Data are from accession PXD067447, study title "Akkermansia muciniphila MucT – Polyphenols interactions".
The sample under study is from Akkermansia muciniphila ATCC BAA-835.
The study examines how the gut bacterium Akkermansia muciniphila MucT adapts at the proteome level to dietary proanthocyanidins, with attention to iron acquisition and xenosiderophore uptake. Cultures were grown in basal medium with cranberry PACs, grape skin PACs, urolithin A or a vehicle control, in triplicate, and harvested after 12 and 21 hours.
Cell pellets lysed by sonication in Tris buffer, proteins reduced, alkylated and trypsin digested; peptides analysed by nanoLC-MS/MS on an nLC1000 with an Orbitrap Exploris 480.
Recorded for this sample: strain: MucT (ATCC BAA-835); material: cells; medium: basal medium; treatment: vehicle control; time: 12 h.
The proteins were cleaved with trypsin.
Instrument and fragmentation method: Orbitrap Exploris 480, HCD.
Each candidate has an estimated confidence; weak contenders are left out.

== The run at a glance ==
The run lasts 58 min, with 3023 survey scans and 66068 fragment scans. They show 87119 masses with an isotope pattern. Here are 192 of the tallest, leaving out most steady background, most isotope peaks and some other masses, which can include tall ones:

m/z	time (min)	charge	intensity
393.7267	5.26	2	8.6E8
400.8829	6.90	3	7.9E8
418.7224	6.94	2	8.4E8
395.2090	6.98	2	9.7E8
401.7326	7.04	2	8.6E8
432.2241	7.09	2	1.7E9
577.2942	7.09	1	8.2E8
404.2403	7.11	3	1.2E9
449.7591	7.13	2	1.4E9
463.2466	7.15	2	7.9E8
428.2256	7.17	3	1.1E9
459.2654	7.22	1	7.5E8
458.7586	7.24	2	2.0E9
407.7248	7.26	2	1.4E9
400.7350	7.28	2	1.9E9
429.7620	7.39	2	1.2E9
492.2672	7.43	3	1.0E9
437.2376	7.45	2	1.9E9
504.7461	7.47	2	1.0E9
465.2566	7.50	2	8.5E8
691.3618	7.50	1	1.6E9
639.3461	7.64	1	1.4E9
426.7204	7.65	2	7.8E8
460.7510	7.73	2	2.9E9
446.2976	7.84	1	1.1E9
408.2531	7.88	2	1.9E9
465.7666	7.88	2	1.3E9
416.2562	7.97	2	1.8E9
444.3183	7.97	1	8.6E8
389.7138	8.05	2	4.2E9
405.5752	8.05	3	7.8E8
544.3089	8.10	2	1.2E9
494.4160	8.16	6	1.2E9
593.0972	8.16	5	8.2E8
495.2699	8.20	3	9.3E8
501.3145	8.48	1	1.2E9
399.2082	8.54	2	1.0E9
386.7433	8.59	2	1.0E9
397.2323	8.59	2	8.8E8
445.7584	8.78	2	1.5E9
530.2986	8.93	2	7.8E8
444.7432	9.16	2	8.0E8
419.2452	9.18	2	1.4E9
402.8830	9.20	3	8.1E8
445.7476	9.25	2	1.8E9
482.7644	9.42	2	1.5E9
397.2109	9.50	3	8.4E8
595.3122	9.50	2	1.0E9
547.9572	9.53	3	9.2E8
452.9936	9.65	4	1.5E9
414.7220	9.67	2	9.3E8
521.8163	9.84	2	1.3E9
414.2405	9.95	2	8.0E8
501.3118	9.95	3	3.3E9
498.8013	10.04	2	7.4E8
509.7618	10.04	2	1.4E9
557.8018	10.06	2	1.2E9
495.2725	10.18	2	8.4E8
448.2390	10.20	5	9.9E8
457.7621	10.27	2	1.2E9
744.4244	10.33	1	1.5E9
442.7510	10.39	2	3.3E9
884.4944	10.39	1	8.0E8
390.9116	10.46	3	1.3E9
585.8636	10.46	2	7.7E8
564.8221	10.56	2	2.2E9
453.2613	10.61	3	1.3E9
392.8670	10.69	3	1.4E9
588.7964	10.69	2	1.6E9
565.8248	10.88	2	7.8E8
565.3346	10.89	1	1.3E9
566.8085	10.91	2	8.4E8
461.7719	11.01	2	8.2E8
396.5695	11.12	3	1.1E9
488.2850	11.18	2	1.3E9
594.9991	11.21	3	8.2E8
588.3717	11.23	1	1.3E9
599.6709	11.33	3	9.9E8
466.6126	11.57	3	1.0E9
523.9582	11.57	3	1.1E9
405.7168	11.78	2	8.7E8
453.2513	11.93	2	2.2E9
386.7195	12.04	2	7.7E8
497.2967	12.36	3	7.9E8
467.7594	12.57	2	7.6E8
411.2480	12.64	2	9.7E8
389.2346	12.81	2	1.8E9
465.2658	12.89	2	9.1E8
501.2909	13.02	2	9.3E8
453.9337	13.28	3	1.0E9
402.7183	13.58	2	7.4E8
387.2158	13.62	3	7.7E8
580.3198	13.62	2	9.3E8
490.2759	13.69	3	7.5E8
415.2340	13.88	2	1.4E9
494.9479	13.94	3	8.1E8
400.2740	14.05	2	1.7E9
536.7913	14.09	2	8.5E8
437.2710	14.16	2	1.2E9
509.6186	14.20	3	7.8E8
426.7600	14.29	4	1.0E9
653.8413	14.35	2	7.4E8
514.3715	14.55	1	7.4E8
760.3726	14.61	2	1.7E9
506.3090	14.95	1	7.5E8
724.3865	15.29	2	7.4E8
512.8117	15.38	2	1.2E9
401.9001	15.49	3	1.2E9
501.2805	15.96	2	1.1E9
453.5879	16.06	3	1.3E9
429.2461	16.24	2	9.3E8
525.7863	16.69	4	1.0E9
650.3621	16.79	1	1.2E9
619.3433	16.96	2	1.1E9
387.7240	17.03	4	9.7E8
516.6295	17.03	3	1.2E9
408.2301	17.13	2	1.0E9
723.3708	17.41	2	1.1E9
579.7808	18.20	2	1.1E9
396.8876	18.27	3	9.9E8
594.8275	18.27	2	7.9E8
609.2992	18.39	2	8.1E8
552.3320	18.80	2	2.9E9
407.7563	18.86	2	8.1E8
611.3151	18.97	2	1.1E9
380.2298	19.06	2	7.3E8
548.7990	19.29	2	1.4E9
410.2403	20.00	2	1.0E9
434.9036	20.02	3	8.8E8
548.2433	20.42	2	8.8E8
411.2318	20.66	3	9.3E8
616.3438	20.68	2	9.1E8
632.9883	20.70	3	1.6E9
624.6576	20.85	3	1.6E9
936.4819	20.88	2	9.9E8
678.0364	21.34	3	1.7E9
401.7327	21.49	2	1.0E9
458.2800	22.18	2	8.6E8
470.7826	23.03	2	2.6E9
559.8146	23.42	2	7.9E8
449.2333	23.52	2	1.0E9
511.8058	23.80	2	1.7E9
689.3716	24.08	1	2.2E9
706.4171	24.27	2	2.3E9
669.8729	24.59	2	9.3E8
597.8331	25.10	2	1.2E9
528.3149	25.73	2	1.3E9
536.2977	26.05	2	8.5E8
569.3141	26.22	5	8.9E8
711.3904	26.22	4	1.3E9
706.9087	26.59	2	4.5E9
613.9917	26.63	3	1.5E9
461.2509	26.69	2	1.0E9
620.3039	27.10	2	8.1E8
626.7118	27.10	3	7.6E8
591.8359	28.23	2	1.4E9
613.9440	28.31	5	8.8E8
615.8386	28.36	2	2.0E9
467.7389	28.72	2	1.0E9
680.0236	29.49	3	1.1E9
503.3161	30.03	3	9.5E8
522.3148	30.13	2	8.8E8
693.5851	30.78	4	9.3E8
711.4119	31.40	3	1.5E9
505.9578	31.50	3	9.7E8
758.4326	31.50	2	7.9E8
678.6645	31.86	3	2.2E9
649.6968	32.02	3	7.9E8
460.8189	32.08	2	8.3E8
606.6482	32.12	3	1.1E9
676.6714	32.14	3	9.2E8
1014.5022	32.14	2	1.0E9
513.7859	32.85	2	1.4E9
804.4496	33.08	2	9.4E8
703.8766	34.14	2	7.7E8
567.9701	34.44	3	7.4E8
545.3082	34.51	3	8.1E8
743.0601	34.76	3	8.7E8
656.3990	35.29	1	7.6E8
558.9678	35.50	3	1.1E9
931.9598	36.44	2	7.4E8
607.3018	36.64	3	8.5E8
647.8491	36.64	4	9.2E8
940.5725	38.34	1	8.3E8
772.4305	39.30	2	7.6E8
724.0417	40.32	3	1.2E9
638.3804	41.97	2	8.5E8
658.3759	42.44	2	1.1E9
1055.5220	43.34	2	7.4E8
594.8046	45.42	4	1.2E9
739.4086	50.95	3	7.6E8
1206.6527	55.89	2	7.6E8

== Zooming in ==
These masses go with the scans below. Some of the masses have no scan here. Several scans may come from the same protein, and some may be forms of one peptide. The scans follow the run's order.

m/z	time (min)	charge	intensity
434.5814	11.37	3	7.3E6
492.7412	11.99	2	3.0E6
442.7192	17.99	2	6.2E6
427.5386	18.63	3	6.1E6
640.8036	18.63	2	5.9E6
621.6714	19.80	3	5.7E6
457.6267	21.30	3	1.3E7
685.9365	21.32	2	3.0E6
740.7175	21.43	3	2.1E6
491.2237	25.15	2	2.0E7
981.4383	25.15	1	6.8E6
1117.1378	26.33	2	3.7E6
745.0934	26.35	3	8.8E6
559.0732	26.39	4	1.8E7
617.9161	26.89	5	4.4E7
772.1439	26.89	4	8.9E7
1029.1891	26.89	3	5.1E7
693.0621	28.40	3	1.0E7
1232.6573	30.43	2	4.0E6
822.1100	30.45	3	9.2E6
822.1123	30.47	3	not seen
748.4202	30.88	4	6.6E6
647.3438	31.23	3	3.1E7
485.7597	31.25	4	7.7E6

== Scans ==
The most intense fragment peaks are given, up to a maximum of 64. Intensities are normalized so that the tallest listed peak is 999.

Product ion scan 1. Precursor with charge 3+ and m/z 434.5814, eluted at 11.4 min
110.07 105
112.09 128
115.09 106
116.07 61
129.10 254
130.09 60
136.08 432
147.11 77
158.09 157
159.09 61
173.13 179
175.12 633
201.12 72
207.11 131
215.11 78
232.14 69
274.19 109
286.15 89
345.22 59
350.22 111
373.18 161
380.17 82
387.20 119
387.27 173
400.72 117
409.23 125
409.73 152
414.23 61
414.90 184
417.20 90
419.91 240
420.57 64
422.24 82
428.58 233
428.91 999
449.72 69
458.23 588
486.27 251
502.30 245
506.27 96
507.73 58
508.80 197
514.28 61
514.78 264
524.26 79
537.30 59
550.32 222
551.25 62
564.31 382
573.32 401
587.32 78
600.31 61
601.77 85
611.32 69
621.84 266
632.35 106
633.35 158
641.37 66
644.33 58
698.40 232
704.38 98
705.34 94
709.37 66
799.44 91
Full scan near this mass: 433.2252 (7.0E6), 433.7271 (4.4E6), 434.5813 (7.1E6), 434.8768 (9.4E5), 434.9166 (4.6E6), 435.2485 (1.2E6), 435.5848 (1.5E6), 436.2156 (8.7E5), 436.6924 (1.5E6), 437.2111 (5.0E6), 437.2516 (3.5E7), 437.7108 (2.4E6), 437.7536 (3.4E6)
Best candidate: RESLTGRDIVR
Match probability: 99%
Assignments: 175.12 = y1; 274.19 = y2; 387.27 = y3; 502.30 = y4; 508.80 = y9 2+; 573.32 = y10 2+; 286.15 = b2; 373.18 = b3; 486.27 = b4; 587.32 = b5; 400.72 = b7 2+; 458.23 = b8 2+; 514.78 = b9 2+; 564.31 = b10 2+; 158.09 = y1-NH3; 641.37 = y5-NH3; 698.40 = y6-NH3; 799.44 = y7-NH3; 449.72 = b8-NH3 2+; 506.27 = b9-NH3 2+; 428.58 = prec-H2O 3+; 428.91 = prec-NH3 3+; 173.13 = internal-SL-CO; 201.12 = internal-SL; 112.09 = imm(R-NH3)

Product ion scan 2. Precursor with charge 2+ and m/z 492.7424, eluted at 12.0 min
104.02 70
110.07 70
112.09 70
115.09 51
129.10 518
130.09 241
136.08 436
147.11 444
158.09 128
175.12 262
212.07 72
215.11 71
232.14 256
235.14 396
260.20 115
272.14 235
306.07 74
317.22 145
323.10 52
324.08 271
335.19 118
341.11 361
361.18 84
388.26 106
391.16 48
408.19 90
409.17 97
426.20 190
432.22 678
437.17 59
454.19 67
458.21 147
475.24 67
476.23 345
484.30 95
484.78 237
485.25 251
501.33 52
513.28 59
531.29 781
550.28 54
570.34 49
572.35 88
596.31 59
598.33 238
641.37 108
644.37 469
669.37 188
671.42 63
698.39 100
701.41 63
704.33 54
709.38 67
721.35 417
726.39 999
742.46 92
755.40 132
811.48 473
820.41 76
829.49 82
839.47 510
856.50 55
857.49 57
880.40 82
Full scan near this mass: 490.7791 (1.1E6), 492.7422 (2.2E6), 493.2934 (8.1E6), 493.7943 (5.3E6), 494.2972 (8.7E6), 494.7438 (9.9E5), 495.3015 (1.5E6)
Best candidate: NN(-nh3)ELVAEGR
Match probability: 35%
Alternatives: N(-nh3)NELVAEGR, probability 35%
Too few site-determining ions to place the modification firmly.
Assignments, assuming the first: 175.12 = y1; 232.14 = y2; 361.18 = y3; 432.22 = y4; 531.29 = y5; 644.37 = y6; 212.07 = b2; 341.11 = b3; 454.19 = b4; 158.09 = y1-NH3; 215.11 = y2-NH3; 513.28 = y5-H2O; 755.40 = y7-H2O; 323.10 = b3-H2O; 324.08 = b3-NH3; 437.17 = b4-NH3; 426.20 = a4; 112.09 = imm(R-NH3)

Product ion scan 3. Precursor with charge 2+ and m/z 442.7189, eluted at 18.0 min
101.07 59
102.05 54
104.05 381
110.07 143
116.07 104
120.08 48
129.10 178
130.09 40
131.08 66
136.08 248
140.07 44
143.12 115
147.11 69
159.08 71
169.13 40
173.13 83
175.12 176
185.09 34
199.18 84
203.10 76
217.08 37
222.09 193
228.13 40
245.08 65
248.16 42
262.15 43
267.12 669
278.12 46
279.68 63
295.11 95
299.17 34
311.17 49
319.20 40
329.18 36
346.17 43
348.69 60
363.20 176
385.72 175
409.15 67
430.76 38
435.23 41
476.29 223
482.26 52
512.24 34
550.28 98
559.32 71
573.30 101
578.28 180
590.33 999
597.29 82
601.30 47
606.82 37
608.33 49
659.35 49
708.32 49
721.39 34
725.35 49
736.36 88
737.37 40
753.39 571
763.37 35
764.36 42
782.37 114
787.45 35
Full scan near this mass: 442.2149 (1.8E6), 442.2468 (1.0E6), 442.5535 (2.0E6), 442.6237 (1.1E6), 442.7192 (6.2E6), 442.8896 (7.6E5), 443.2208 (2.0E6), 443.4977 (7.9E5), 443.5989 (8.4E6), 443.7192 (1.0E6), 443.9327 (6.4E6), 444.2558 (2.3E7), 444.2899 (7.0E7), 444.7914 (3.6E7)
Best candidate: MYNLTSR
Match probability: 99%
Assignments: 175.12 = y1; 262.15 = y2; 363.20 = y3; 476.29 = y4; 590.33 = y5; 753.39 = y6; 295.11 = b2; 409.15 = b3; 346.17 = y3-NH3; 573.30 = y5-NH3; 736.36 = y6-NH3; 267.12 = a2; 228.13 = internal-NL; 278.12 = internal-YN; 311.17 = internal-NLT-H2O; 329.18 = internal-NLT; 104.05 = imm(M); 136.08 = imm(Y)

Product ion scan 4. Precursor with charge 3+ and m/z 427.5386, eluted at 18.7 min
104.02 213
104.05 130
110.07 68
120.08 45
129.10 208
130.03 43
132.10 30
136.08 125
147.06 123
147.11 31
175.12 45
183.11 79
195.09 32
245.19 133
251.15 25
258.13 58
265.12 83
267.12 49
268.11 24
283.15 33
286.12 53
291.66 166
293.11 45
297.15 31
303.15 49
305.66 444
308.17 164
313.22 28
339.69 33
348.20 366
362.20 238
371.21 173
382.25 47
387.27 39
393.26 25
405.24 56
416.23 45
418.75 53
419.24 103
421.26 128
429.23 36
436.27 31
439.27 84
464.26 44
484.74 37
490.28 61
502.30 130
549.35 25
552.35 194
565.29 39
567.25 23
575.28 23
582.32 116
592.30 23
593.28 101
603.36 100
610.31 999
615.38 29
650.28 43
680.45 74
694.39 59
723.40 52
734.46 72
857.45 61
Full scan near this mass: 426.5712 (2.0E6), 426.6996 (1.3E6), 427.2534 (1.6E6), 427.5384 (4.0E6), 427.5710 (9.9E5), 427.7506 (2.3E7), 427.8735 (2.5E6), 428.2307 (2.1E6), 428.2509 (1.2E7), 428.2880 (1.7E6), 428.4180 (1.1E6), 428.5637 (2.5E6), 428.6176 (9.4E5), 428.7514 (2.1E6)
Best candidate: MYEYTFKNGK
Match probability: 90%
Assignments: 147.11 = y1; 694.39 = y6; 857.45 = y7; 429.23 = y7 2+; 575.28 = y9 2+; 129.10 = y1-H2O; 484.74 = y8-H2O 2+; 267.12 = a2; 104.05 = imm(M); 120.08 = imm(F); 136.08 = imm(Y)
Likely co-fragmented peptide: AGHTEATIDLVR [z=3] - 175.12 = y1; 387.27 = y3; 502.30 = y4; 567.25 = b6; 615.38 = y5

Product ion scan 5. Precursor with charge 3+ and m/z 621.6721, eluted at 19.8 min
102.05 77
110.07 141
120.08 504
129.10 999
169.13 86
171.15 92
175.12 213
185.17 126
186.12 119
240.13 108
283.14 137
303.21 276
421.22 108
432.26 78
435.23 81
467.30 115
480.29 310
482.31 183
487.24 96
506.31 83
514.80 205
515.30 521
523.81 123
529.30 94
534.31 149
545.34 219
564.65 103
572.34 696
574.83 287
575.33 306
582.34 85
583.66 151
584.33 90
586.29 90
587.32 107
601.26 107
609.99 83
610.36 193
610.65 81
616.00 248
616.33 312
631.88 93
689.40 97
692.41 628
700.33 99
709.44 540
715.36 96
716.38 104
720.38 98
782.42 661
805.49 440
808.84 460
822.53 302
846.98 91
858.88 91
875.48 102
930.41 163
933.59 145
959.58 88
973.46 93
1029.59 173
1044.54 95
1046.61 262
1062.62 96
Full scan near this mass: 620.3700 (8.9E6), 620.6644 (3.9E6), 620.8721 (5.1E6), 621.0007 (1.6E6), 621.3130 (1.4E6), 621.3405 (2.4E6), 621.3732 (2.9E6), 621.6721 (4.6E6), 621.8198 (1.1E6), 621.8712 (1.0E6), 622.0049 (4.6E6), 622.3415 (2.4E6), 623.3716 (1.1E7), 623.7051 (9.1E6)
Best candidate: NGKGEDVTEKIFLEKR
Match probability: 99%
Assignments: 175.12 = y1; 303.21 = y2; 432.26 = y3; 545.34 = y4; 692.41 = y5; 805.49 = y6; 933.59 = y7; 467.30 = y7 2+; 1062.62 = y8; 582.34 = y9 2+; 631.88 = y10 2+; 689.40 = y11 2+; 782.42 = y13 2+; 564.65 = y14 3+; 583.66 = y15 3+; 601.26 = b6; 700.33 = b7; 930.41 = b9; 586.29 = b11 2+; 716.38 = b13 2+; 283.14 = b3-NH3; 616.00 = prec-NH3 3+; 102.05 = imm(E); 120.08 = imm(F); 616.33 = prec-NH3 3+ isotope

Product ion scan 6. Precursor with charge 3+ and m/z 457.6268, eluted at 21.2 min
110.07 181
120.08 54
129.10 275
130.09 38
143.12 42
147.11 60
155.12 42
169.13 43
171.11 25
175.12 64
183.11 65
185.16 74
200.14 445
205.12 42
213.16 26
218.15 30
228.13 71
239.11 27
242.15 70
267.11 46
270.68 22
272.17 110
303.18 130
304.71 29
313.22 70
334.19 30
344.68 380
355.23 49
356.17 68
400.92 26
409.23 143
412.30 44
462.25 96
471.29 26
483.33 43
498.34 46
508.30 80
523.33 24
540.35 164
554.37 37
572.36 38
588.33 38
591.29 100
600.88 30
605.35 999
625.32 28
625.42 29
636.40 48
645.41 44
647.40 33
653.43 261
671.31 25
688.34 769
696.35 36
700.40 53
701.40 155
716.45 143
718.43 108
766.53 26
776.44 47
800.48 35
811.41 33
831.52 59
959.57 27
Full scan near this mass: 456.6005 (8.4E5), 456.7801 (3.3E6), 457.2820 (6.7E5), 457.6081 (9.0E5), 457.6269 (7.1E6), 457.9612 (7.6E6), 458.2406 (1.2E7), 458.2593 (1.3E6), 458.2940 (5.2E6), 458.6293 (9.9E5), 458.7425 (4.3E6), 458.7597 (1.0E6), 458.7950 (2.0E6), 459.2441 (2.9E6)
Best candidate: VAKLQILPVHPR
Match probability: 99%
Assignments: 175.12 = y1; 272.17 = y2; 409.23 = y3; 205.12 = y3 2+; 508.30 = y4; 605.35 = y5; 303.18 = y5 2+; 718.43 = y6; 831.52 = y7; 600.88 = y10 2+; 400.92 = y10 3+; 636.40 = y11 2+; 171.11 = b2; 412.30 = b4; 540.35 = b5; 270.68 = b5 2+; 653.43 = b6; 588.33 = y5-NH3; 701.40 = y6-NH3; 143.12 = a2; 200.14 = internal-AK; 242.15 = internal-LQ; 313.22 = internal-AKL; 334.19 = internal-PVH; 355.23 = internal-LQI; 483.33 = internal-KLQI; 110.07 = imm(H)

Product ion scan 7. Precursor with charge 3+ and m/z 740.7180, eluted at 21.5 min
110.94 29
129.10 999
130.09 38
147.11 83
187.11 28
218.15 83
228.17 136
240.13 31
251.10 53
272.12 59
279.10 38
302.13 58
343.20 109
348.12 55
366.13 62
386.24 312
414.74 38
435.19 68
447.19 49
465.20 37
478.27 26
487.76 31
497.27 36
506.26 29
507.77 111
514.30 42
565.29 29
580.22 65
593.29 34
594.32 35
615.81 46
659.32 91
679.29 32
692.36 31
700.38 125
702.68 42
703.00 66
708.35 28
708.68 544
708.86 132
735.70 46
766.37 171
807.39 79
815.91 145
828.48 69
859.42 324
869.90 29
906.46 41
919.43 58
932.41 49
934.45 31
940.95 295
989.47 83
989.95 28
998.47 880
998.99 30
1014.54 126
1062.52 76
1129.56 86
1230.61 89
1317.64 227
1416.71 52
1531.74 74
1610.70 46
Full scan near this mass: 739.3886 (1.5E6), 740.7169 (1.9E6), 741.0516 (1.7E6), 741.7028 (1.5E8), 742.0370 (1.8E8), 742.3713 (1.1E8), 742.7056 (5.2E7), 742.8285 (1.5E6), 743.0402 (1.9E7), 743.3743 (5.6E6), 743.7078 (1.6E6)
Best candidate: AGVDLARPGHVNVTLSNEGADK
Match probability: 60%
Assignments: 147.11 = y1; 934.45 = y9; 487.76 = b10 2+; 594.32 = b12 2+; 129.10 = y1-H2O; 130.09 = y1-NH3; 1129.56 = y11-H2O
Likely co-fragmented peptide: VKDYSVDVSTDGEKWQPAAK [z=3] - 218.15 = y2; 228.17 = b2; 343.20 = b3; 386.24 = y4; 506.26 = b4; 514.30 = y5; 593.29 = b5; 692.36 = b6; 700.38 = y6; 807.39 = b7; 828.48 = y7; 906.46 = b8; 1014.54 = y9; 1230.61 = y11; 1317.64 = y12; 1416.71 = y13; 1531.74 = y14

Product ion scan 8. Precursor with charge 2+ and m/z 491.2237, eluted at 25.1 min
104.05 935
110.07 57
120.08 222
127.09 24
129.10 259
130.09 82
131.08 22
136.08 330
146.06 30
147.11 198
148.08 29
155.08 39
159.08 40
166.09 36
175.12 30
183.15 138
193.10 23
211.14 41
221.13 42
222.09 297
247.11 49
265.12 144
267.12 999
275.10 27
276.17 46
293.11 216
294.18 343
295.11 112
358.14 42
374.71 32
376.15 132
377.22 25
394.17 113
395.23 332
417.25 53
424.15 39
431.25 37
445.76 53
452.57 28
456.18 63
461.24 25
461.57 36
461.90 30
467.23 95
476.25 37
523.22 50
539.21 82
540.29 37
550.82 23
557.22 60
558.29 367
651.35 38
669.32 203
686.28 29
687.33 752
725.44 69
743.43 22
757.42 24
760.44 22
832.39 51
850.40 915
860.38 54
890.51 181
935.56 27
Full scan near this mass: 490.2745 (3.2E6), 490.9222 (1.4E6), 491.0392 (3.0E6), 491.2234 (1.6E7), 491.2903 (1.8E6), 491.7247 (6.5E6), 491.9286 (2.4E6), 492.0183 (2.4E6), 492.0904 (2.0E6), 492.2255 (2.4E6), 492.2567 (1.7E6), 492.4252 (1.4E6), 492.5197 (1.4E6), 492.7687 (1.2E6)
Against scan 4, the neutral mass is about 299.16 Da lighter. Shared peaks include scan 4's y1. Shifted by that mass: that scan's y6 to 395.23 (y3 here), y7 to 558.29 (y4 here).
Best candidate: MYEYTFK
Match probability: 99%
Assignments: 147.11 = y1; 294.18 = y2; 395.23 = y3; 558.29 = y4; 687.33 = y5; 850.40 = y6; 295.11 = b2; 424.15 = b3; 129.10 = y1-H2O; 130.09 = y1-NH3; 276.17 = y2-H2O; 377.22 = y3-H2O; 669.32 = y5-H2O; 832.39 = y6-H2O; 267.12 = a2; 247.11 = internal-YT-H2O; 265.12 = internal-YT; 275.10 = internal-YE-H2O; 293.11 = internal-YE; 456.18 = internal-YEY; 557.22 = internal-YEYT; 104.05 = imm(M); 120.08 = imm(F); 136.08 = imm(Y)

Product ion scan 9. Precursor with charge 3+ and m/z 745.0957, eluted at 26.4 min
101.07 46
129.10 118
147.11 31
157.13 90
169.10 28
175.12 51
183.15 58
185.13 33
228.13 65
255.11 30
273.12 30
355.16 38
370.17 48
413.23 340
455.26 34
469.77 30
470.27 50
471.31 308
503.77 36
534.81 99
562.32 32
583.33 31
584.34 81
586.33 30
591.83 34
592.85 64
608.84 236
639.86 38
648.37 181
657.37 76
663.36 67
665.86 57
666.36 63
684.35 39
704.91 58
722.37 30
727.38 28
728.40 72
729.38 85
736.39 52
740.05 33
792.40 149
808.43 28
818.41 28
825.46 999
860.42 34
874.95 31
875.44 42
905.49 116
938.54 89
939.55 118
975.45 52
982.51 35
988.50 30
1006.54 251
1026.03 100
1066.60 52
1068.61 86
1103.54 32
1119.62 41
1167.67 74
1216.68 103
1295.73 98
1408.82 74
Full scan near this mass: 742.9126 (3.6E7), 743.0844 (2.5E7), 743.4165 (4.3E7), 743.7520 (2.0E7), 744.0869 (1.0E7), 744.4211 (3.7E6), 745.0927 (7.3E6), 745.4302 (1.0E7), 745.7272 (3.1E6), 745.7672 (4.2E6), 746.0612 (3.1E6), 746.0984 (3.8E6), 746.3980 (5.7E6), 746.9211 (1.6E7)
Best candidate: KKDNLNLIEVQIPAADPAKR
Match probability: 99%
Assignments: 175.12 = y1; 471.31 = y4; 586.33 = y5; 657.37 = y6; 728.40 = y7; 825.46 = y8; 413.23 = y8 2+; 938.54 = y9; 469.77 = y9 2+; 1066.60 = y10; 583.33 = y11 2+; 129.10 = b2 2+; 939.55 = b8; 1068.61 = b9; 534.81 = b9 2+; 1167.67 = b10; 584.34 = b10 2+; 1295.73 = b11; 648.37 = b11 2+; 1408.82 = b12; 704.91 = b12 2+; 808.43 = y8-NH3; 639.86 = b11-NH3 2+; 169.10 = internal-PA; 228.13 = internal-NL; 355.16 = internal-PAAD; 455.26 = internal-NLNL; 101.07 = imm(Q)

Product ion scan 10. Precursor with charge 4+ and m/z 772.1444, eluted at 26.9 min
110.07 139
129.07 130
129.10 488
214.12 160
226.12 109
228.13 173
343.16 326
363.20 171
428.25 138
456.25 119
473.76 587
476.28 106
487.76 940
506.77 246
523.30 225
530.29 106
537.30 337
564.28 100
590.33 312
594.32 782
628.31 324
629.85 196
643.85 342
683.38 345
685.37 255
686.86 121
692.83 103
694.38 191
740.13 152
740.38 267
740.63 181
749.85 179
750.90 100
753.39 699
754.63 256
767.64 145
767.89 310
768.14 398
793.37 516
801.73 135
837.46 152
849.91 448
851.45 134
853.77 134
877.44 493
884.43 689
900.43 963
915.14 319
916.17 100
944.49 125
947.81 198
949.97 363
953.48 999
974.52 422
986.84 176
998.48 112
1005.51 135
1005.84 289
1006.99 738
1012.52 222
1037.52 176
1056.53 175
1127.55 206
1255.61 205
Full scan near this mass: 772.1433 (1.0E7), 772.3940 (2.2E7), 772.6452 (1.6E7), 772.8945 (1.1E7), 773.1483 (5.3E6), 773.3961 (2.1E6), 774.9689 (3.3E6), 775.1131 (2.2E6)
Relative to scan 3, this peptide measures about 2201.13 Da heavier. Shared peaks include that scan's y3, y4, y5 and y6.
Best candidate: AGVDLARPGHVNVTLSNEGADKMYNLTSR
Match probability: 99%
Assignments: 363.20 = y3; 476.28 = y4; 590.33 = y5; 753.39 = y6; 884.43 = y7; 1012.52 = y8; 506.77 = y8 2+; 1127.55 = y9; 564.28 = y9 2+; 1255.61 = y11; 628.31 = y11 2+; 692.83 = y12 2+; 749.85 = y13 2+; 793.37 = y14 2+; 849.91 = y15 2+; 900.43 = y16 2+; 949.97 = y17 2+; 1006.99 = y18 2+; 1056.53 = y19 2+; 801.73 = y22 3+; 853.77 = y23 3+; 877.44 = y24 3+; 915.14 = y25 3+; 953.48 = y26 3+; 740.13 = y27 4+; 1005.51 = y28 3+; 129.07 = b2; 228.13 = b3; 343.16 = b4; 456.25 = b5; 683.38 = b7; 837.46 = b9; 974.52 = b10; 487.76 = b10 2+; 537.30 = b11 2+; 594.32 = b12 2+; 643.85 = b13 2+; 694.38 = b14 2+; 944.49 = b19 2+; 1037.52 = b21 2+; 998.48 = y18-NH3 2+; 685.37 = b14-H2O 2+; 428.25 = a5; 767.64 = prec-H2O 4+; 767.89 = prec-NH3 4+; 214.12 = internal-VN; 110.07 = imm(H); 740.38 = y27 4+ isotope; 740.63 = y27 4+ 2nd isotope; 768.14 = prec-NH3 4+ isotope; 1005.84 = y28 3+ isotope

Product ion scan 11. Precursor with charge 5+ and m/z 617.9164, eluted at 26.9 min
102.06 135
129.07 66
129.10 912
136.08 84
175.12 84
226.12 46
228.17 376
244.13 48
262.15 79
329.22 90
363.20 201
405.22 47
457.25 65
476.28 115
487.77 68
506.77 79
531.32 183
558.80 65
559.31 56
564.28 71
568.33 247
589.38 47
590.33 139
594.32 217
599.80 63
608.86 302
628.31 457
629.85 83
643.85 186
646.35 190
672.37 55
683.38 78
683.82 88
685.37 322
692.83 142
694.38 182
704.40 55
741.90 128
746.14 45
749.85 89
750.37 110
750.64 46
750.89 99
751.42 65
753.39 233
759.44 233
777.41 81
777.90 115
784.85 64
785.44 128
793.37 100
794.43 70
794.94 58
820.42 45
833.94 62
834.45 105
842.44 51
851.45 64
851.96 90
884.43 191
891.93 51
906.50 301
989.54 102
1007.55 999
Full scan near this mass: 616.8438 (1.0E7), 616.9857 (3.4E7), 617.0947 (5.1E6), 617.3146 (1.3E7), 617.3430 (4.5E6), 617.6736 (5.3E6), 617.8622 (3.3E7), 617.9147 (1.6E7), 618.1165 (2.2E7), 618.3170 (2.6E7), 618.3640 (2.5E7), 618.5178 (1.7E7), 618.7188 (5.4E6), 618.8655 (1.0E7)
The same neutral mass as scan 10, at another charge and at about the same time. Shared peaks include that scan's y6, y7, y8 2+, y9 2+, y11 2+, y12 2+, y13 2+ and y14 2+.
Best candidate: AGVDLARPGHVNVTLSNEGADKMYNLTSR
Match probability: 99%
Assignments: 175.12 = y1; 262.15 = y2; 363.20 = y3; 476.28 = y4; 590.33 = y5; 753.39 = y6; 884.43 = y7; 506.77 = y8 2+; 564.28 = y9 2+; 599.80 = y10 2+; 628.31 = y11 2+; 692.83 = y12 2+; 749.85 = y13 2+; 793.37 = y14 2+; 750.37 = y20 3+; 129.07 = b2; 683.38 = b7; 487.77 = b10 2+; 594.32 = b12 2+; 643.85 = b13 2+; 694.38 = b14 2+; 794.43 = b16 2+; 851.45 = b17 2+; 683.82 = y12-H2O 2+; 784.85 = y14-NH3 2+; 891.93 = y16-NH3 2+; 685.37 = b14-H2O 2+; 741.90 = b15-H2O 2+; 785.44 = b16-H2O 2+; 842.44 = b17-H2O 2+; 244.13 = internal-DK; 102.06 = imm(E); 136.08 = imm(Y)
Likely co-fragmented peptide: VKTFLDGVTVR [z=2] - 228.17 = b2; 329.22 = b3; 531.32 = y5; 646.35 = y6; 704.40 = b6; 759.44 = y7; 906.50 = y8; 1007.55 = y9

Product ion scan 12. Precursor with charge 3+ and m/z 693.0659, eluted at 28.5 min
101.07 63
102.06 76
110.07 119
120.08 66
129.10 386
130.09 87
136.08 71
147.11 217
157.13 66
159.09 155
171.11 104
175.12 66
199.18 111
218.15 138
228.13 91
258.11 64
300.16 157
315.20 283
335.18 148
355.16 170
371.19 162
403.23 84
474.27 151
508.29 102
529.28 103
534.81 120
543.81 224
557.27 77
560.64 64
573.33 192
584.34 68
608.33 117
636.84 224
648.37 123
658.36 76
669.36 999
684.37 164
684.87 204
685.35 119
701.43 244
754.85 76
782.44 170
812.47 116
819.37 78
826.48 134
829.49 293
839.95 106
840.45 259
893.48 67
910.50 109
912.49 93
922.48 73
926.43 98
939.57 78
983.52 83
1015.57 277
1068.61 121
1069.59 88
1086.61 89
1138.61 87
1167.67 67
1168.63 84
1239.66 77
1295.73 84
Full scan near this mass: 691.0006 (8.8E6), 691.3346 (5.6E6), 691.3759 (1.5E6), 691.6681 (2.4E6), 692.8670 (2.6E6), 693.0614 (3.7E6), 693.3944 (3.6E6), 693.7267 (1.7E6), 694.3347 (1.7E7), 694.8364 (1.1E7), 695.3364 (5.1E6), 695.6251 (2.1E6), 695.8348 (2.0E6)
Compared with scan 9, the neutral mass is about 156.09 Da lighter. The peaks in common include that scan's b2 2+, b8, b9, b9 2+, b10, b10 2+, b11 and b11 2+. Moved by the same mass, divided by the ion's charge: scan 9's y8 to 669.36 (y7 here), y8 2+ to 335.18 (y7 2+ here), y9 to 782.44 (y8 here), y10 to 910.50 (y9 here).
Best candidate: KKDNLNLIEVQIPAADPAK
Match probability: 90%
Assignments: 147.11 = y1; 218.15 = y2; 315.20 = y3; 669.36 = y7; 335.18 = y7 2+; 782.44 = y8; 910.50 = y9; 1138.61 = y11; 129.10 = b2 2+; 826.48 = b7; 939.57 = b8; 1068.61 = b9; 534.81 = b9 2+; 1167.67 = b10; 584.34 = b10 2+; 1295.73 = b11; 648.37 = b11 2+; 130.09 = y1-NH3; 893.48 = y9-NH3; 355.16 = internal-PAAD; 101.07 = imm(Q); 102.06 = imm(E)

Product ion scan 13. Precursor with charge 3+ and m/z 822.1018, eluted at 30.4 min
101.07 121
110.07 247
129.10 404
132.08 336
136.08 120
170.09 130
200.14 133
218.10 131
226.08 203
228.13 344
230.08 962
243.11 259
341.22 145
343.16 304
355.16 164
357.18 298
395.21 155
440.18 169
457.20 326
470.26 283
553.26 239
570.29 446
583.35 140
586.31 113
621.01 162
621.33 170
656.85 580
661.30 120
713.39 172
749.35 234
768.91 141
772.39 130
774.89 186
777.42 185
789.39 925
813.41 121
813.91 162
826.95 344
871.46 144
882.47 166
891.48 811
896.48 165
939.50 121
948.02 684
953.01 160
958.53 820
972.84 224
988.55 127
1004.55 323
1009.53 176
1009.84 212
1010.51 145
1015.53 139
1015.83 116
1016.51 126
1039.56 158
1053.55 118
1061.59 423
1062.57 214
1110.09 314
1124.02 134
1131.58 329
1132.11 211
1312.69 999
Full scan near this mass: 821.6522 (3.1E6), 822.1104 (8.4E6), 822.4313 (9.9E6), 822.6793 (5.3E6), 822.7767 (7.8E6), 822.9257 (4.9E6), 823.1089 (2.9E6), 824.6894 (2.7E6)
Best candidate: DNLNLIEVQIPAADPAKREETK
Match probability: 90%
Assignments: 958.53 = y8; 1312.69 = y12; 656.85 = y12 2+; 713.39 = y13 2+; 777.42 = y14 2+; 826.95 = y15 2+; 891.48 = y16 2+; 948.02 = y17 2+; 1004.55 = y18 2+; 1061.59 = y19 2+; 230.08 = b2; 343.16 = b3; 457.20 = b4; 570.29 = b5; 129.10 = y1-H2O; 768.91 = y14-NH3 2+; 882.47 = y16-H2O 2+; 939.50 = y17-NH3 2+; 440.18 = b4-NH3; 553.26 = b5-NH3; 200.14 = internal-AK; 228.13 = internal-NL; 341.22 = internal-LNL; 355.16 = internal-PAAD; 357.18 = internal-EVQ; 470.26 = internal-NLIE; 101.07 = imm(Q)

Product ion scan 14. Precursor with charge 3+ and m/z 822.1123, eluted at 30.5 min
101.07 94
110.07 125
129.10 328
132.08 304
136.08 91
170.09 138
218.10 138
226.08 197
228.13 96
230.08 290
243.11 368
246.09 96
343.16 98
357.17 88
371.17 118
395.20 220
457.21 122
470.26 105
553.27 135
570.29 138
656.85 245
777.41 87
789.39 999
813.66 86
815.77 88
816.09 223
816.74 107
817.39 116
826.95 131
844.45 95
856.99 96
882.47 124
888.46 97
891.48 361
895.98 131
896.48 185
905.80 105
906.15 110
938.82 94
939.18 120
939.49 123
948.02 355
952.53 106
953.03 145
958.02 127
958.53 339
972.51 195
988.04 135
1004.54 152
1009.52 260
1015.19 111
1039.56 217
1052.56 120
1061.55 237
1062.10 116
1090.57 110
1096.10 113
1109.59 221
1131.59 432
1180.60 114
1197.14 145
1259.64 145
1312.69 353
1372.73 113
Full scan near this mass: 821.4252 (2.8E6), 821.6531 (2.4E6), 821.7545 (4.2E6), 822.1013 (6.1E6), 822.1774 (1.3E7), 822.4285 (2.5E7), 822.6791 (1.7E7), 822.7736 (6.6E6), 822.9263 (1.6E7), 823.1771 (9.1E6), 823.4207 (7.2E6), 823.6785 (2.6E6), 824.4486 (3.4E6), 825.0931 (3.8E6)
Same precursor as scan 13 and at about the same time. Recurring here: scan 13's b5, y8, y12, y12 2+, y14 2+, y15 2+, y16 2+ and y17 2+.
Best candidate: DNLNLIEVQIPAADPAKREETK
Match probability: 90%
Assignments: 958.53 = y8; 1312.69 = y12; 656.85 = y12 2+; 777.41 = y14 2+; 826.95 = y15 2+; 891.48 = y16 2+; 948.02 = y17 2+; 230.08 = b2; 343.16 = b3; 457.21 = b4; 570.29 = b5; 1039.56 = b9; 129.10 = y1-H2O; 844.45 = y7-NH3; 882.47 = y16-H2O 2+; 1052.56 = y19-H2O 2+; 553.27 = b5-NH3; 357.17 = internal-EVQ; 470.26 = internal-NLIE; 101.07 = imm(Q)
Likely co-fragmented peptide: NQQTVANHMAIYSDLKVLKDQVPEEMRK [z=4] - 243.11 = b2; 371.17 = b3; 789.39 = y6; 888.46 = y7; 1259.64 = y10; 1372.73 = y11

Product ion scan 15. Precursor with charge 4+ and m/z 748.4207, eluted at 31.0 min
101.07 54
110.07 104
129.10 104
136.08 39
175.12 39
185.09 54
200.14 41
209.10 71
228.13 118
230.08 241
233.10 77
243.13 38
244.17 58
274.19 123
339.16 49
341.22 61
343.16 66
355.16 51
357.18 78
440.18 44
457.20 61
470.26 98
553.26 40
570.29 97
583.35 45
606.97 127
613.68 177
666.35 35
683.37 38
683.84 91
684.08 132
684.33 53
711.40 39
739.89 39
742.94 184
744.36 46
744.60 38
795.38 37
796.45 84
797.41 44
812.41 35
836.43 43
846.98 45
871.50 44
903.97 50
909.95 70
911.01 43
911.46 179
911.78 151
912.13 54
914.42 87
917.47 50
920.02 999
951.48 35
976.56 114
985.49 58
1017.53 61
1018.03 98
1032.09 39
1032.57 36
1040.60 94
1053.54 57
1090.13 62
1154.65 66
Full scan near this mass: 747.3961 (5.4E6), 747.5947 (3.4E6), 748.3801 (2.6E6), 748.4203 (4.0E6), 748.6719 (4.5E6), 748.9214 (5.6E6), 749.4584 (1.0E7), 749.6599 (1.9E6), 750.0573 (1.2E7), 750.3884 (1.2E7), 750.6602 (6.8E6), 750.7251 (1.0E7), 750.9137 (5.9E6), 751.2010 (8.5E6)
Against scan 14, this peptide measures about 526.34 Da heavier. Recurring here: that scan's b2, b3, b4 and b5. Moved by the same mass, divided by the ion's charge: scan 14's y12 2+ to 920.02 (y17 2+ here), y14 2+ to 1040.60 (y19 2+ here), y15 2+ to 1090.13 (y20 2+ here), y16 2+ to 1154.65 (y21 2+ here).
Best candidate: DNLNLIEVQIPAADPAKREETKAILTK
Match probability: 90%
Assignments: 742.94 = y13 2+; 871.50 = y16 2+; 920.02 = y17 2+; 613.68 = y17 3+; 976.56 = y18 2+; 1040.60 = y19 2+; 1090.13 = y20 2+; 1154.65 = y21 2+; 230.08 = b2; 343.16 = b3; 457.20 = b4; 570.29 = b5; 683.37 = b6; 812.41 = b7; 129.10 = y1-H2O; 911.01 = y17-H2O 2+; 1032.09 = y19-NH3 2+; 440.18 = b4-NH3; 553.26 = b5-NH3; 666.35 = b6-NH3; 795.38 = b7-NH3; 200.14 = internal-AK; 228.13 = internal-NL; 243.13 = internal-IE; 339.16 = internal-EVQ-H2O; 341.22 = internal-LNL; 355.16 = internal-PAAD; 357.18 = internal-EVQ; 470.26 = internal-NLIE; 101.07 = imm(Q)

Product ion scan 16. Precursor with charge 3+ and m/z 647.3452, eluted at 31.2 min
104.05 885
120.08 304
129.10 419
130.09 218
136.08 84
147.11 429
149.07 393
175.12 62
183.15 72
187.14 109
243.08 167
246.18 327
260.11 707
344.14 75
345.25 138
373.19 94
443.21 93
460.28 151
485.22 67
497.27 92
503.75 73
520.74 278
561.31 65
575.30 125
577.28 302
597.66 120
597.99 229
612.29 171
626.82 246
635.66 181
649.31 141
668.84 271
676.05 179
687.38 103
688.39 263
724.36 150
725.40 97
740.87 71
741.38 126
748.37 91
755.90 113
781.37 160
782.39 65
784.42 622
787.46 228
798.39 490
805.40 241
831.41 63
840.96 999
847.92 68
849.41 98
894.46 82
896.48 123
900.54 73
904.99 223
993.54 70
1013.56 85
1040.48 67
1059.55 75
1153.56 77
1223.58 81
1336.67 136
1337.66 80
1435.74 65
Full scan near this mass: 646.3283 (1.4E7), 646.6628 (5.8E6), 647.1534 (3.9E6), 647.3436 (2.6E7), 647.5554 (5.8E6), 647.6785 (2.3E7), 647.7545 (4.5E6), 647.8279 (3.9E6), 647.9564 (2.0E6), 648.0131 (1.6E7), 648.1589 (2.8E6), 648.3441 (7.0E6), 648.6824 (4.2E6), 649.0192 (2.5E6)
Best candidate: MQLGHDRMAIVLDDVVK
Match probability: 99%
Assignments: 147.11 = y1; 246.18 = y2; 345.25 = y3; 460.28 = y4; 575.30 = y5; 688.39 = y6; 787.46 = y7; 900.54 = y8; 687.38 = y12 2+; 755.90 = y13 2+; 784.42 = y14 2+; 840.96 = y15 2+; 904.99 = y16 2+; 260.11 = b2; 373.19 = b3; 485.22 = b8 2+; 1040.48 = b9; 520.74 = b9 2+; 1153.56 = b10; 577.28 = b10 2+; 626.82 = b11 2+; 740.87 = b13 2+; 798.39 = b14 2+; 847.92 = b15 2+; 129.10 = y1-H2O; 130.09 = y1-NH3; 896.48 = y16-NH3 2+; 243.08 = b2-NH3; 344.14 = internal-LDD; 443.21 = internal-VLDD; 104.05 = imm(M)

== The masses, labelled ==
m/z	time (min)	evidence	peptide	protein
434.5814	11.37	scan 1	RESLTGRDIVR	secD
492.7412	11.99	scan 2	NN(-nh3)ELVAEGR (only a guess)	secD, if the peptide is right
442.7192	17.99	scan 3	MYNLTSR	secD
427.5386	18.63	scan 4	MYEYTFKNGK	secD
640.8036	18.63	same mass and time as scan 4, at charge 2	MYEYTFKNGK	secD
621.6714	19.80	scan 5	NGKGEDVTEKIFLEKR	secD
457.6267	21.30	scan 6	VAKLQILPVHPR	secD
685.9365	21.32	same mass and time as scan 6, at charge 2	VAKLQILPVHPR	secD
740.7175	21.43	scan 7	AGVDLARPGHVNVTLSNEGADK (uncertain)	secD, if the peptide is right
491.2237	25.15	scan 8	MYEYTFK	secD
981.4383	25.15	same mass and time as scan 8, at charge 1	MYEYTFK	secD
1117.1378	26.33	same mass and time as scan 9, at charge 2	KKDNLNLIEVQIPAADPAKR	secD
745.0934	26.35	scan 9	KKDNLNLIEVQIPAADPAKR	secD
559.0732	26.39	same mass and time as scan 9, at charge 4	KKDNLNLIEVQIPAADPAKR	secD
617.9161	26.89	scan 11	AGVDLARPGHVNVTLSNEGADKMYNLTSR	secD
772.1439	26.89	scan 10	AGVDLARPGHVNVTLSNEGADKMYNLTSR	secD
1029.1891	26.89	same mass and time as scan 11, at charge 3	AGVDLARPGHVNVTLSNEGADKMYNLTSR	secD
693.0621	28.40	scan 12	KKDNLNLIEVQIPAADPAK	secD
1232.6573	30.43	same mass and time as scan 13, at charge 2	DNLNLIEVQIPAADPAKREETK	secD
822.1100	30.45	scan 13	DNLNLIEVQIPAADPAKREETK	secD
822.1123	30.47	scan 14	DNLNLIEVQIPAADPAKREETK	secD
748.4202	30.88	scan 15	DNLNLIEVQIPAADPAKREETKAILTK	secD
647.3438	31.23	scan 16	MQLGHDRMAIVLDDVVK	secD
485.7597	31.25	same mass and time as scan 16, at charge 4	MQLGHDRMAIVLDDVVK	secD

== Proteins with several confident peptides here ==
- Scans 1, 3, 4, 5, 6, 8, 9, 10, 11, 12, 13, 14, 15 and 16: 12 peptides of Multifunctional fusion protein (secD, B2UL50). These scans cover residues 124-164 and 181-259 of its 793 residues. Scans 2 and 7 may belong here too.